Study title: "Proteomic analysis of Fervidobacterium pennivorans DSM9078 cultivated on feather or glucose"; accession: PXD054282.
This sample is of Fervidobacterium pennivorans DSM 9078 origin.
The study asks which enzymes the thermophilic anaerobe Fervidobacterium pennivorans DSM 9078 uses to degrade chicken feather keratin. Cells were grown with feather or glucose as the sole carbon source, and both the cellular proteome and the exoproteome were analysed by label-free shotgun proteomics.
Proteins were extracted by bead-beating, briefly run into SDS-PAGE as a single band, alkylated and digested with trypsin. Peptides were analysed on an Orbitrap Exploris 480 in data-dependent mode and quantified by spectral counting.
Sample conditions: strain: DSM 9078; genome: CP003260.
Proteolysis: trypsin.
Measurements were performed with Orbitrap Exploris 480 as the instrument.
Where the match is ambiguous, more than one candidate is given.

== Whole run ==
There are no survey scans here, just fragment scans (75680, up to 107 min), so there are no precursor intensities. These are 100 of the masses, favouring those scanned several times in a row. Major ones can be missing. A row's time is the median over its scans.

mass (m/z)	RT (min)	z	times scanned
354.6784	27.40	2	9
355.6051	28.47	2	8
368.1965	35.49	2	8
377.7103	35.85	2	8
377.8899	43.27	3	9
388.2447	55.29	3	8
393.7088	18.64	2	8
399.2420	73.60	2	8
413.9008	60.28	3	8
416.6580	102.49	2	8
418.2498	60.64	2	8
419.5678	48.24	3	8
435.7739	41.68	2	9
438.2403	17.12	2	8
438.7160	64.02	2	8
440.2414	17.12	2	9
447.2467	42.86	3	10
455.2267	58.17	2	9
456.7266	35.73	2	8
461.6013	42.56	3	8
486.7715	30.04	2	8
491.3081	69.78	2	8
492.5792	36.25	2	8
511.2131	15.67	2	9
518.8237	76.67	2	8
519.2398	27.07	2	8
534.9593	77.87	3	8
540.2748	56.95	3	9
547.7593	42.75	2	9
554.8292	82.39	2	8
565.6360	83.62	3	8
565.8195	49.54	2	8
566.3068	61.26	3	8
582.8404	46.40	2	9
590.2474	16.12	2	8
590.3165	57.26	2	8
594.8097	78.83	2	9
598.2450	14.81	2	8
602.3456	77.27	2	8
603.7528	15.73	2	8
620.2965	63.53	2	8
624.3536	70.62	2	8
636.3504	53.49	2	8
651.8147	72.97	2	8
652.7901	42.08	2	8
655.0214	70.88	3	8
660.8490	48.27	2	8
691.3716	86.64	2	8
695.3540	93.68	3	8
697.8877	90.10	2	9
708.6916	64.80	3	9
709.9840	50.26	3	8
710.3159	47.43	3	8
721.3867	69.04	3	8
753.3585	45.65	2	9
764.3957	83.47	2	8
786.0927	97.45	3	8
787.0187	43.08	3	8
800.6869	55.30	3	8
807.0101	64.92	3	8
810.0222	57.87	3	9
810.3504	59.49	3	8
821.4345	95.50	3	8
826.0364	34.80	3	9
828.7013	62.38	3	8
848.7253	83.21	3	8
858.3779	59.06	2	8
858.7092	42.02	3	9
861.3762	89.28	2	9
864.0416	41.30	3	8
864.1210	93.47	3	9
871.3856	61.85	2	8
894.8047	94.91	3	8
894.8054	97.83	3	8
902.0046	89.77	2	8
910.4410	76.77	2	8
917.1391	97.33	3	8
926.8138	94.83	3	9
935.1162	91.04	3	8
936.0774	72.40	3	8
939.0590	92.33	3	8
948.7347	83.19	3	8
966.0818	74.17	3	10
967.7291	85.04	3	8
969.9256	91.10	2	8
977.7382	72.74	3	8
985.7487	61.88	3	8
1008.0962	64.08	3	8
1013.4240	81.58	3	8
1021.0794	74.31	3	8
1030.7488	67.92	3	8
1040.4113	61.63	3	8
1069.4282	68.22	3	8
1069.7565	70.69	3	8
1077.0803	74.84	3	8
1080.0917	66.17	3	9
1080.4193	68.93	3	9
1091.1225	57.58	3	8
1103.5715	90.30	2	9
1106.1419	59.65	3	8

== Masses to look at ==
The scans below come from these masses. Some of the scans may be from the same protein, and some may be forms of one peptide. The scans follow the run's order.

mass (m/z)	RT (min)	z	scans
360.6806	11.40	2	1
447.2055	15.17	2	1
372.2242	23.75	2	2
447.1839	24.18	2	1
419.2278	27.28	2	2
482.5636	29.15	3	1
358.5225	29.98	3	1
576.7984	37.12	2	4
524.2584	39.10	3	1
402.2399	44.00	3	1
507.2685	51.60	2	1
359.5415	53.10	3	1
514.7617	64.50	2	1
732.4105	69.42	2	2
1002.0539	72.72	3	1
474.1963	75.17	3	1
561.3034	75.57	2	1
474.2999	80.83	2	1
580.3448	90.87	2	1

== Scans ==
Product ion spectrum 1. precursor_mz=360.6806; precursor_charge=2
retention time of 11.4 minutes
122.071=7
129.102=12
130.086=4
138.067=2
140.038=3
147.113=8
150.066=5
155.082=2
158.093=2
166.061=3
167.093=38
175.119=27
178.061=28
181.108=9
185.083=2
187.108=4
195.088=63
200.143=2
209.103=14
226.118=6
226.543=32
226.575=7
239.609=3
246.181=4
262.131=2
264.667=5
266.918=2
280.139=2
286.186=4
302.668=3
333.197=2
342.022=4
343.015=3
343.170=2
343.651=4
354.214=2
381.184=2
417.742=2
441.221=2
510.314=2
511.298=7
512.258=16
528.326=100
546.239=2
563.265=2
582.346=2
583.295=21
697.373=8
Candidate sequences: unassigned

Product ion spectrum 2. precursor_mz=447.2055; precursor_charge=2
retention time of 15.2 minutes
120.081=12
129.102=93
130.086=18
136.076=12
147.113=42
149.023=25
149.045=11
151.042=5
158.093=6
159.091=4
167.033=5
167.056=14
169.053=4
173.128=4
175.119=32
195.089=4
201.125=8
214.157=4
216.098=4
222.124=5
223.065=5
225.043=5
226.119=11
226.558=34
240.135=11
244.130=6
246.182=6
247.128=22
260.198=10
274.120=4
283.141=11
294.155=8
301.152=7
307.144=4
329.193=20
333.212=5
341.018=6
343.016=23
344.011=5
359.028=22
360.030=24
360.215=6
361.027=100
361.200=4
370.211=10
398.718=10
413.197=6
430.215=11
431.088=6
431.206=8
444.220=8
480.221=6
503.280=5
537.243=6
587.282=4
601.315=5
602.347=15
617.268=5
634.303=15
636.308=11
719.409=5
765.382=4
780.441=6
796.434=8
Candidate sequences:
1) TNELEC(+57.02)K (75%)
2) another sequence or form (25%)
Fragment ions: 147.113 is y1+, 307.144 is y2+, 216.098 is b2+, 129.102 is y1-H2O+, 130.086 is y1-NH3+

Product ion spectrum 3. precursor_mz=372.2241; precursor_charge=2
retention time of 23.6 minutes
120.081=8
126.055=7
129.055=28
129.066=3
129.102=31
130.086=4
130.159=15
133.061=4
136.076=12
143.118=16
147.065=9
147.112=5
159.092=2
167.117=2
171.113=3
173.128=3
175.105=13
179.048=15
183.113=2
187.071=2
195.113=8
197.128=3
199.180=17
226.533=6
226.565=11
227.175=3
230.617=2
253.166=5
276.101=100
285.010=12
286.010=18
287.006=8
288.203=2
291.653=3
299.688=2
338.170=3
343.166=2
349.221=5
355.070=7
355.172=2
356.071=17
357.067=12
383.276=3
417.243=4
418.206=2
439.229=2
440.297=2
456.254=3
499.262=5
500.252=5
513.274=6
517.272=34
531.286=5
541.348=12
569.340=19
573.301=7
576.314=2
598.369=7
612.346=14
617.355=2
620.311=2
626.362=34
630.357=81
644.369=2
Candidate sequences:
1) ILRGEGV (99%)
Fragment ions: 175.105 is y2+, 517.272 is y5+, 630.357 is y6+, 227.175 is b2+, 383.276 is b3+, 440.297 is b4+, 569.340 is b5+, 626.362 is b6+, 499.262 is y5-H2O+, 612.346 is y6-H2O+, 199.180 is a2+, 541.348 is a5+, 598.369 is a6+, 456.254 is int(LRGE)

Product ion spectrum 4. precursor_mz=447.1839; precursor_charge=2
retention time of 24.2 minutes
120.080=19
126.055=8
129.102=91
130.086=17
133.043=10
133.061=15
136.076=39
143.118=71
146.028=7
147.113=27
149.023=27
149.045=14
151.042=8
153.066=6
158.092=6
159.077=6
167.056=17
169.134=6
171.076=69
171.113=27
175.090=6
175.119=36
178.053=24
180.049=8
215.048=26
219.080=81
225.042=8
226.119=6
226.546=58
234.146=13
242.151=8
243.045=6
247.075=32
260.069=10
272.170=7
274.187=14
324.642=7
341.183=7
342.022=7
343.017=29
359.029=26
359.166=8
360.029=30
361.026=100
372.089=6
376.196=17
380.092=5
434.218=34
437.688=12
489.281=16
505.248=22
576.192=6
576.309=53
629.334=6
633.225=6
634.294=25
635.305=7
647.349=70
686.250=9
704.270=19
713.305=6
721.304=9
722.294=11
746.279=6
Candidate sequences: no confident match

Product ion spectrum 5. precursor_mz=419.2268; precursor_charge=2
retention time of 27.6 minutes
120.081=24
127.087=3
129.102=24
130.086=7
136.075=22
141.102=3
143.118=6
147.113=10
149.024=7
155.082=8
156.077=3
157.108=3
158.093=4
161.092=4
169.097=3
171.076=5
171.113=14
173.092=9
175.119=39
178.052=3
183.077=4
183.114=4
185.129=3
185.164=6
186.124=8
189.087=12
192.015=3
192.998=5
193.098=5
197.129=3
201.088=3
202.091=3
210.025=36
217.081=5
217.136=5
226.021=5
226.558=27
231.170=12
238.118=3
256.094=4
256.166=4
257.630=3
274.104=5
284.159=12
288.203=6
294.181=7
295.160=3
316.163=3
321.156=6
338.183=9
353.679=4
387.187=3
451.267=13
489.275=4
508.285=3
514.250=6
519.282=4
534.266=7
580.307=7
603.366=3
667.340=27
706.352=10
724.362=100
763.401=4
Candidate sequences:
1) IGSEIYR (95%)
Fragment ions: 175.119 is y1+, 338.183 is y2+, 451.267 is y3+, 580.307 is y4+, 667.340 is y5+, 724.362 is y6+, 171.113 is b2+, 387.187 is b4+, 157.108 is y1-H2O+, 158.093 is y1-NH3+, 321.156 is y2-NH3+, 706.352 is y6-H2O+, 353.679 is y6-H2O++, 143.118 is a2+, 189.087 is int(SE-CO), 217.081 is int(SE), 256.094 is int(GSE-H2O), 274.104 is int(GSE), 136.075 is imm(Y)

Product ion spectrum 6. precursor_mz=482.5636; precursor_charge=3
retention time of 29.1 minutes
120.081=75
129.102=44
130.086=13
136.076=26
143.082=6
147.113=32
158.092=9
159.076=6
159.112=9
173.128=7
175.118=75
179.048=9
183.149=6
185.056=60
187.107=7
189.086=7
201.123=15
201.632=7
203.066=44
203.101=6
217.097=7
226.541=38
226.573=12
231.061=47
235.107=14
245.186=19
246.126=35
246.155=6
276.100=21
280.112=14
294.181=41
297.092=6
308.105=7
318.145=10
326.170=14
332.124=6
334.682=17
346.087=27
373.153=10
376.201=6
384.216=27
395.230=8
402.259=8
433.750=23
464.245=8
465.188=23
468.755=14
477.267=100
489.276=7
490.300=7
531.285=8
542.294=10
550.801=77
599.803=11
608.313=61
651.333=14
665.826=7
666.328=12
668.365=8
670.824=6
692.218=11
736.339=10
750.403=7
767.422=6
Candidate sequences: unassigned

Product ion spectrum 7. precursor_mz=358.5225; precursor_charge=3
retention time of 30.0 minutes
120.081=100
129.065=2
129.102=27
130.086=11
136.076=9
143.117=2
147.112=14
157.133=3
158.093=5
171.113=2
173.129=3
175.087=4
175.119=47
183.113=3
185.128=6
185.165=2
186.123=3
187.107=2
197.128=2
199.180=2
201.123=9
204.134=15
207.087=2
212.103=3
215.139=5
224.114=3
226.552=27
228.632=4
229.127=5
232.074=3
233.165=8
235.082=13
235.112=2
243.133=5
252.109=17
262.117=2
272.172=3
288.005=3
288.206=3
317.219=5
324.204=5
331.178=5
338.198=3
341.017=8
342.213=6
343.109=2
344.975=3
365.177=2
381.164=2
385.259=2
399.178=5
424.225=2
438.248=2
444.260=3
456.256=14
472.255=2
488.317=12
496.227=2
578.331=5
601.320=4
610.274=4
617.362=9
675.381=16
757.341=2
Candidate sequences:
1) FNHPGGFIGK (99%)
Fragment ions: 147.112 is y1+, 204.134 is y2+, 317.219 is y3+, 578.331 is y6+, 675.381 is y7+, 338.198 is y7++, 262.117 is b2+, 399.178 is b3+, 496.227 is b4+, 610.274 is b6+, 757.341 is b7+, 129.102 is y1-H2O+, 130.086 is y1-NH3+, 186.123 is y2-H2O+, 187.107 is y2-NH3+, 381.164 is b3-H2O+, 212.103 is int(PGG), 472.255 is int(PGGFI), 120.081 is imm(F)

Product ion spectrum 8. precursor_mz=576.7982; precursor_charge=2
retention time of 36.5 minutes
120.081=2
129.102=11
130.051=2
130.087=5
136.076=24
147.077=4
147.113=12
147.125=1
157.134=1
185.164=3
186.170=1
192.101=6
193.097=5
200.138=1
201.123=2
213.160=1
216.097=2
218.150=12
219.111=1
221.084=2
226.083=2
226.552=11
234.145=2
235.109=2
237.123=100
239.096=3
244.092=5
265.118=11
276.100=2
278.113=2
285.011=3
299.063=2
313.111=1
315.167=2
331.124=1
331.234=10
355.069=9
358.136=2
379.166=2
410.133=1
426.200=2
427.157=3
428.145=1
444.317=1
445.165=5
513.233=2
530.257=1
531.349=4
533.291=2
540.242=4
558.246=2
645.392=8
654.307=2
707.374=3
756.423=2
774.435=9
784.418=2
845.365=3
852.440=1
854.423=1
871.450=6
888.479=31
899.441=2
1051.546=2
Candidate sequences:
1) TYNENSILAK (99%)
Fragment ions: 147.113 is y1+, 218.150 is y2+, 331.234 is y3+, 444.317 is y4+, 531.349 is y5+, 645.392 is y6+, 774.435 is y7+, 888.479 is y8+, 1051.546 is y9+, 265.118 is b2+, 129.102 is y1-H2O+, 130.087 is y1-NH3+, 200.138 is y2-H2O+, 201.123 is y2-NH3+, 756.423 is y7-H2O+, 871.450 is y8-NH3+, 237.123 is a2+, 216.097 is int(NE-CO), 226.083 is int(NE-H2O), 244.092 is int(NE), 278.113 is int(YN), 313.111 is int(ENS-H2O), 315.167 is int(NSI), 331.124 is int(ENS), 358.136 is int(NEN), 445.165 is int(NENS), 136.076 is imm(Y)

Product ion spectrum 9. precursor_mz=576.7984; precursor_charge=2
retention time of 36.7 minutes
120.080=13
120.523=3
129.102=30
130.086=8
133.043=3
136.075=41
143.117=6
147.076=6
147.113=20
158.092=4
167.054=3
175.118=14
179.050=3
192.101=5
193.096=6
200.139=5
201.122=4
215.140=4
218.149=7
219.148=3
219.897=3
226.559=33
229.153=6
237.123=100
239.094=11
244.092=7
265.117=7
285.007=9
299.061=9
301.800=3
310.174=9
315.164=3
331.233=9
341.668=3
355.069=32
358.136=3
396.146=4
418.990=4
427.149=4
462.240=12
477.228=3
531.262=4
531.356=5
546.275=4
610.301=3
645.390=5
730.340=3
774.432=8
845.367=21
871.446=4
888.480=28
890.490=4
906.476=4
Same precursor as scan 8 and at about the same time. The peaks in common include scan 8's b2+, y1+, y2+, y3+, y6+, y7+ and y8+.
Candidate sequences:
1) TYNENSILAK (99%)
Fragment ions: 147.113 is y1+, 218.149 is y2+, 331.233 is y3+, 645.390 is y6+, 774.432 is y7+, 888.480 is y8+, 265.117 is b2+, 129.102 is y1-H2O+, 130.086 is y1-NH3+, 200.139 is y2-H2O+, 201.122 is y2-NH3+, 871.446 is y8-NH3+, 237.123 is a2+, 244.092 is int(NE), 315.164 is int(NSI), 358.136 is int(NEN), 136.075 is imm(Y)

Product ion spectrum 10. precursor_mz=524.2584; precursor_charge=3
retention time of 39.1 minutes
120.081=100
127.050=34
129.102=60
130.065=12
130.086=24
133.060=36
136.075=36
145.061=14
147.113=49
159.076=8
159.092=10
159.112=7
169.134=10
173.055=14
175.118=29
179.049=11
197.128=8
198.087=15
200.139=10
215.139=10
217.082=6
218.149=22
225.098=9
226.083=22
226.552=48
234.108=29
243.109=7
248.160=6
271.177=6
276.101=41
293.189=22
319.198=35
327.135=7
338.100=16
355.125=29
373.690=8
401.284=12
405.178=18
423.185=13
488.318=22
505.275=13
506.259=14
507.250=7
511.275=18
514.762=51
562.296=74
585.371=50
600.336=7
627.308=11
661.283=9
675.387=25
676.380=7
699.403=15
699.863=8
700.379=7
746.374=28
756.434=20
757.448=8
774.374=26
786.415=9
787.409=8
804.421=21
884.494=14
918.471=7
Candidate sequences:
1) GDFTEHQGNPSLLR (99%)
Fragment ions: 175.118 is y1+, 401.284 is y3+, 488.318 is y4+, 585.371 is y5+, 293.189 is y5++, 699.403 is y6+, 756.434 is y7+, 884.494 is y8+, 511.275 is y9++, 699.863 is y12++, 173.055 is b2+, 271.177 is y2-NH3+, 145.061 is a2+, 120.081 is imm(F)
Apparently also in the isolation window: QNELGWTAK [z=2] - 147.113 is y1+, 218.149 is y2+, 243.109 is b2+, 319.198 is y3+, 505.275 is y4+, 562.296 is y5+, 804.421 is y7+, 918.471 is y8+

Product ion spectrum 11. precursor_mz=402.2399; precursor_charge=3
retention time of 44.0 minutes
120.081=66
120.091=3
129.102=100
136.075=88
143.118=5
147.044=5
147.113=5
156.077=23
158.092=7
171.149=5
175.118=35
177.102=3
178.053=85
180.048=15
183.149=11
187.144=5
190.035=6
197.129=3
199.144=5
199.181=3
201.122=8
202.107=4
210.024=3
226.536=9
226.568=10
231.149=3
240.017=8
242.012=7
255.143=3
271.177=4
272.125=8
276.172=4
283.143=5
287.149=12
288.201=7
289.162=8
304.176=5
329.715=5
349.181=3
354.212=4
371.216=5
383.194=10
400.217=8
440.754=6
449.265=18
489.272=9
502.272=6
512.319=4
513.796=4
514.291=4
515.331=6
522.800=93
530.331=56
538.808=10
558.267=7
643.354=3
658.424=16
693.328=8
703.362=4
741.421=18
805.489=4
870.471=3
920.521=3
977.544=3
Candidate sequences:
1) KVGDFKELLR (99%)
Fragment ions: 175.118 is y1+, 288.201 is y2+, 530.331 is y4+, 658.424 is y5+, 329.715 is y5++, 805.489 is y6+, 920.521 is y7+, 977.544 is y8+, 489.272 is y8++, 538.808 is y9++, 400.217 is b4+, 158.092 is y1-NH3+, 271.177 is y2-NH3+, 512.319 is y4-H2O+, 383.194 is b4-NH3+, 272.125 is int(VGD), 120.081 is imm(F)

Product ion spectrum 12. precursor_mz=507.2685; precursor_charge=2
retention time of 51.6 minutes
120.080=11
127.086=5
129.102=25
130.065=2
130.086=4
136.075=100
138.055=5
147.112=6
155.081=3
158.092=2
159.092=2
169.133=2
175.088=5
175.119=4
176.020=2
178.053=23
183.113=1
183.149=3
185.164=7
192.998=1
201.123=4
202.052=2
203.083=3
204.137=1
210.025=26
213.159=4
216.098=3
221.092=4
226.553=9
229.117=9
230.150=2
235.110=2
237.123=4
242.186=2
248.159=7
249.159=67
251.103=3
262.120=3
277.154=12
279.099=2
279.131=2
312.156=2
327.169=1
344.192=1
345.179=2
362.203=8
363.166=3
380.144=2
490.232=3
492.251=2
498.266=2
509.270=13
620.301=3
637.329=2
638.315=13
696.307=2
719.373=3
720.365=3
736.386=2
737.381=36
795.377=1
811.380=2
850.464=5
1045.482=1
Candidate sequences:
1) YIVEFNTK (99%)
Fragment ions: 147.112 is y1+, 248.159 is y2+, 362.203 is y3+, 509.270 is y4+, 638.315 is y5+, 737.381 is y6+, 850.464 is y7+, 277.154 is b2+, 129.102 is y1-H2O+, 130.086 is y1-NH3+, 230.150 is y2-H2O+, 344.192 is y3-H2O+, 345.179 is y3-NH3+, 620.301 is y5-H2O+, 719.373 is y6-H2O+, 249.159 is a2+, 498.266 is precursor-H2O++, 185.164 is int(IV-CO), 201.123 is int(VE-CO), 213.159 is int(IV), 216.098 is int(NT), 229.117 is int(VE), 262.120 is int(FN), 363.166 is int(FNT), 120.080 is imm(F), 136.075 is imm(Y)

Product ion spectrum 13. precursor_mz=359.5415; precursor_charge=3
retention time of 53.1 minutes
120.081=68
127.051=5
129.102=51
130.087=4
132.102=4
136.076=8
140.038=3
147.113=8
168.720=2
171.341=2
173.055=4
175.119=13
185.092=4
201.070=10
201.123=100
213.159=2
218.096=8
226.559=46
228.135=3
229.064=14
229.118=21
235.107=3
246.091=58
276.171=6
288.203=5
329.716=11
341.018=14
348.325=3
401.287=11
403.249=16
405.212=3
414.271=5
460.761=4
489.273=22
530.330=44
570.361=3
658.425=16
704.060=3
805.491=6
Against scan 11, the neutral mass is about 128.10 Da lighter. Recurring here: scan 11's y1+, y2+, y4+, y5+, y5++, y6+ and y8++.
Candidate sequences:
1) VGDFKELLR (99%)
Fragment ions: 175.119 is y1+, 288.203 is y2+, 401.287 is y3+, 530.330 is y4+, 658.425 is y5+, 329.716 is y5++, 805.491 is y6+, 403.249 is y6++, 460.761 is y7++, 489.273 is y8++, 129.102 is a2+, 173.055 is int(GD), 276.171 is int(FK), 405.212 is int(FKE), 120.081 is imm(F)

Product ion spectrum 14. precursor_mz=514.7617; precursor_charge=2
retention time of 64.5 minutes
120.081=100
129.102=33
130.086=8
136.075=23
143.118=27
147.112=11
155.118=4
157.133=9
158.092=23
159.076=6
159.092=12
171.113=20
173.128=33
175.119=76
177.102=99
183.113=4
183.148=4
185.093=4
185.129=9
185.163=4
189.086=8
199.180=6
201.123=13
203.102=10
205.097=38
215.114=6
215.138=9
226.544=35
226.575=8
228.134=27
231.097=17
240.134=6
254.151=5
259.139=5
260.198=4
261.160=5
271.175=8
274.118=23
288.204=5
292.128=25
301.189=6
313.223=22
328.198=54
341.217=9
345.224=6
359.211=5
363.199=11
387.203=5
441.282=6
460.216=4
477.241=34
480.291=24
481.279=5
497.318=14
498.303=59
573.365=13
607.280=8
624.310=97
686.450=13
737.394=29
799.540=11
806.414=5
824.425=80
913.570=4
Candidate sequences:
1) GFSLFNSTR (99%)
Fragment ions: 175.119 is y1+, 363.199 is y3+, 477.241 is y4+, 624.310 is y5+, 737.394 is y6+, 824.425 is y7+, 205.097 is b2+, 292.128 is b3+, 158.092 is y1-NH3+, 259.139 is y2-NH3+, 460.216 is y4-NH3+, 607.280 is y5-NH3+, 806.414 is y7-H2O+, 274.118 is b3-H2O+, 387.203 is b4-H2O+, 177.102 is a2+, 173.128 is int(SL-CO), 183.113 is int(SL-H2O), 189.086 is int(ST), 201.123 is int(SL), 261.160 is int(LF), 120.081 is imm(F)

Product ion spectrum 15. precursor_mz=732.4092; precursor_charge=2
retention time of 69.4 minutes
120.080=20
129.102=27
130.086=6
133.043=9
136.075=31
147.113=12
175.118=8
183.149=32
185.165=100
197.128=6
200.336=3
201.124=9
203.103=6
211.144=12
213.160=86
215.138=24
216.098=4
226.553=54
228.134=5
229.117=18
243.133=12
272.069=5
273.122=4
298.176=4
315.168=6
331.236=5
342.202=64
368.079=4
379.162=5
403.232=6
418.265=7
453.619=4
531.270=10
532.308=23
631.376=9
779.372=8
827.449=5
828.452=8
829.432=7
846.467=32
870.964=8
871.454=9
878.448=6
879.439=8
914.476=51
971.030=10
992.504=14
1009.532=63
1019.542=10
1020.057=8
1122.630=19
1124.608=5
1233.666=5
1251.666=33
Candidate sequences:
1) IVEIYNTVNSALK (99%)
Fragment ions: 147.113 is y1+, 331.236 is y3+, 418.265 is y4+, 532.308 is y5+, 631.376 is y6+, 846.467 is y8+, 1009.532 is y9+, 1251.666 is y11+, 213.160 is b2+, 342.202 is b3+, 129.102 is y1-H2O+, 130.086 is y1-NH3+, 828.452 is y8-H2O+, 992.504 is y9-NH3+, 185.165 is a2+, 201.124 is int(TV), 215.138 is int(EI-CO), 216.098 is int(NT), 229.117 is int(VE), 243.133 is int(EI), 315.168 is int(NTV), 379.162 is int(YNT), 136.075 is imm(Y)

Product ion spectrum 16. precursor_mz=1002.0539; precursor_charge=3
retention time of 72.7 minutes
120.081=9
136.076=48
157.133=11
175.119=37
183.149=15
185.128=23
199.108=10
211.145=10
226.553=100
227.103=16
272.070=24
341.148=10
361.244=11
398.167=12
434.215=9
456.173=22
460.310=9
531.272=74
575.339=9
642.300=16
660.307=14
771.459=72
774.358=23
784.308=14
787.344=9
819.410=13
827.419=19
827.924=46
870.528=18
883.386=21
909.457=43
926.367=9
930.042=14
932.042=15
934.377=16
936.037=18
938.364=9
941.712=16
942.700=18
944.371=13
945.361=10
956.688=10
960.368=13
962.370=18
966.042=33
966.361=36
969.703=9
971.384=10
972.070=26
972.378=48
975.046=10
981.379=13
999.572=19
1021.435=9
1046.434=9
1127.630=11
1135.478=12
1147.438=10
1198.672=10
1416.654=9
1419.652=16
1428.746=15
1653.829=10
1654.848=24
Candidate sequences: none found
Seems to contain ions of: AIYPENDAQEVPVDVTLK [z=2] - 185.128 is b2+, 361.244 is y3+, 460.310 is y4+, 575.339 is y5+, 771.459 is y7+, 870.528 is y8+, 999.572 is y9+, 1127.630 is y10+, 1198.672 is y11+, 1653.829 is y15+

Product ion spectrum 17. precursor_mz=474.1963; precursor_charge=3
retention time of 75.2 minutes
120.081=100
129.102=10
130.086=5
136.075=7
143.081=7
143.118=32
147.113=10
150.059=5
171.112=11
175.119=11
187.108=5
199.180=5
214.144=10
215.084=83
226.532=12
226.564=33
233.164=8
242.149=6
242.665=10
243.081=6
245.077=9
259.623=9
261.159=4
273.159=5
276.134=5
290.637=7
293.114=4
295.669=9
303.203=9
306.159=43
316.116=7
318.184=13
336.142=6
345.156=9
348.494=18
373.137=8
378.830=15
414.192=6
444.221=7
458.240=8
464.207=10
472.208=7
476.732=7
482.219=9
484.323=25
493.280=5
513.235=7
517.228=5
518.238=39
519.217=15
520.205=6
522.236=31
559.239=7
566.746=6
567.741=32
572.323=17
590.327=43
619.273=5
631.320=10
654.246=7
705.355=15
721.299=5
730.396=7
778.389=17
Candidate sequences: unassigned

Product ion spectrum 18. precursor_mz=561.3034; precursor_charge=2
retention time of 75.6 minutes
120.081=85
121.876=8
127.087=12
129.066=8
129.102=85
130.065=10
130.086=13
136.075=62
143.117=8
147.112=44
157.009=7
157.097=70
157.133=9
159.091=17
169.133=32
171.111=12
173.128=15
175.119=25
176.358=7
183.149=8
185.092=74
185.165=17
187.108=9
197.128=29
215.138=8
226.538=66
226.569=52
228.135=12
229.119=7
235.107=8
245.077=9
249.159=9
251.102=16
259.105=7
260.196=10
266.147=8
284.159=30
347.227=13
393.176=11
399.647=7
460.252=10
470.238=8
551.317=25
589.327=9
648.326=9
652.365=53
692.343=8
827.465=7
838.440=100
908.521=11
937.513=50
Candidate sequences:
1) SPVWTGFSLK (99%)
Fragment ions: 147.112 is y1+, 260.196 is y2+, 347.227 is y3+, 551.317 is y5+, 652.365 is y6+, 838.440 is y7+, 937.513 is y8+, 185.092 is b2+, 284.159 is b3+, 470.238 is b4+, 129.102 is y1-H2O+, 130.086 is y1-NH3+, 460.252 is y8-H2O++, 266.147 is b3-H2O+, 157.097 is a2+, 169.133 is int(PV-CO), 197.128 is int(PV), 235.107 is int(FS), 393.176 is int(TGFS), 120.081 is imm(F), 159.091 is imm(W)

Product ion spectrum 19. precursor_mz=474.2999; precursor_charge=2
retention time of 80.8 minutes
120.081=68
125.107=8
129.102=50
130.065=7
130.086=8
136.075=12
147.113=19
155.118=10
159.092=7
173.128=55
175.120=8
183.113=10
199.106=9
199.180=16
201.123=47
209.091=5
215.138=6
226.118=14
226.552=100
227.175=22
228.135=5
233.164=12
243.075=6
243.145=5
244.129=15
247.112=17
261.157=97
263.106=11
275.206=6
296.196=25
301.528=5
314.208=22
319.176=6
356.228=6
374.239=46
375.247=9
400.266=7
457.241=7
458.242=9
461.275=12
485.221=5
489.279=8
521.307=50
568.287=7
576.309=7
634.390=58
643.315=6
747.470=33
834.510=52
Candidate sequences:
1) LSILFLNK (99%)
Fragment ions: 147.113 is y1+, 261.157 is y2+, 374.239 is y3+, 521.307 is y4+, 634.390 is y5+, 747.470 is y6+, 834.510 is y7+, 201.123 is b2+, 314.208 is b3+, 129.102 is y1-H2O+, 130.086 is y1-NH3+, 243.145 is y2-H2O+, 244.129 is y2-NH3+, 356.228 is y3-H2O+, 183.113 is b2-H2O+, 296.196 is b3-H2O+, 173.128 is a2+, 199.180 is int(IL-CO), 227.175 is int(IL), 228.135 is int(LN), 461.275 is int(SILF), 120.081 is imm(F)

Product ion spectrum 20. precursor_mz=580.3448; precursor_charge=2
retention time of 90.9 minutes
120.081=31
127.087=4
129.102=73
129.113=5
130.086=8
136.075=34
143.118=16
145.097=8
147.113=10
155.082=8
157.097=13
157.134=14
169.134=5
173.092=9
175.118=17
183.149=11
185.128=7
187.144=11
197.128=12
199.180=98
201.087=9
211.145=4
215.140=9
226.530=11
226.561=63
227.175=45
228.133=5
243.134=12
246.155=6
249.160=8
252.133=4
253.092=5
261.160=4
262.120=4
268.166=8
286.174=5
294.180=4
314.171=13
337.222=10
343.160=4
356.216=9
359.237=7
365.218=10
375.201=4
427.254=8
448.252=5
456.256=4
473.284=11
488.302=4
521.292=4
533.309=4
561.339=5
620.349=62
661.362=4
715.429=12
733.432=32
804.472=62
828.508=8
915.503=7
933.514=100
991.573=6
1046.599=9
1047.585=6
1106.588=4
Candidate sequences:
1) LLEAIFNIAR (99%)
Fragment ions: 175.118 is y1+, 246.155 is y2+, 359.237 is y3+, 473.284 is y4+, 620.349 is y5+, 733.432 is y6+, 804.472 is y7+, 933.514 is y8+, 1046.599 is y9+, 227.175 is b2+, 356.216 is b3+, 427.254 is b4+, 456.256 is y4-NH3+, 915.503 is y8-H2O+, 199.180 is a2+, 157.134 is int(AI-CO), 173.092 is int(EA-CO), 185.128 is int(AI), 201.087 is int(EA), 215.140 is int(LE-CO), 228.133 is int(NI), 243.134 is int(LE), 261.160 is int(IF), 262.120 is int(FN), 314.171 is int(LEA), 375.201 is int(IFN), 120.081 is imm(F), 129.113 is imm(R)

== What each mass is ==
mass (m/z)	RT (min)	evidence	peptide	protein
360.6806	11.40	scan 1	unknown	-
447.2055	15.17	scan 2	TNELEC(+57.02)K (uncertain)	Uncharacterized protein (H9UE47), if the peptide is right
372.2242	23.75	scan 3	ILRGEGV	Sugar phosphate isomerase involved in capsule formation (H9UEH0)
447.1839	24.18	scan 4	unknown	-
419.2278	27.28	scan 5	IGSEIYR	Uncharacterized protein (H9UAP0)
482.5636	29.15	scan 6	unknown	-
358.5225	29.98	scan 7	FNHPGGFIGK	Sugar phosphate isomerase involved in capsule formation (H9UEH0)
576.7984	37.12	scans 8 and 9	TYNENSILAK	Sugar phosphate isomerase involved in capsule formation (H9UEH0)
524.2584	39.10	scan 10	GDFTEHQGNPSLLR	Uncharacterized protein (H9UE47)
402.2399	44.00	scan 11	KVGDFKELLR	Uncharacterized protein (H9UAP0)
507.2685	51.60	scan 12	YIVEFNTK	Uncharacterized protein (H9UAP0)
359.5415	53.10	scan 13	VGDFKELLR	Uncharacterized protein (H9UAP0)
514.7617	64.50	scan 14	GFSLFNSTR	PAS domain S-box/diguanylate cyclase (GGDEF) domain-containing protein (H9UAX0)
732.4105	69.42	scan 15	IVEIYNTVNSALK	Uncharacterized protein (H9UAP0)
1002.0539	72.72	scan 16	unknown	-
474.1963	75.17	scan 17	unknown	-
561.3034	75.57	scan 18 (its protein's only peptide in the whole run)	SPVWTGFSLK	ABC-type spermidine/putrescine transport system, permease component II (H9U9X9) (rests on one peptide)
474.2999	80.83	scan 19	LSILFLNK	Calcineurin-like phosphoesterase domain-containing protein (H9UDB0)
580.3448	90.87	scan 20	LLEAIFNIAR	PAS domain S-box/diguanylate cyclase (GGDEF) domain-containing protein (H9UAX0)

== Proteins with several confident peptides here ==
- Scans 3, 7, 8 and 9: 3 peptides of Sugar phosphate isomerase involved in capsule formation (Ferpe_1863, H9UEH0). These scans cover residues 119-128 and 180-196 of its 196 residues.
- Scans 5, 11, 12, 13 and 15: 5 peptides of Uncharacterized protein (Ferpe_0443, H9UAP0). These scans cover residues 467-484, 579-585 and 709-721 of its 785 residues.
- Scans 14 and 20: 2 peptides of PAS domain S-box/diguanylate cyclase (GGDEF) domain-containing protein (Ferpe_0525, H9UAX0). These scans cover residues 498-506 and 823-832 of its 887 residues.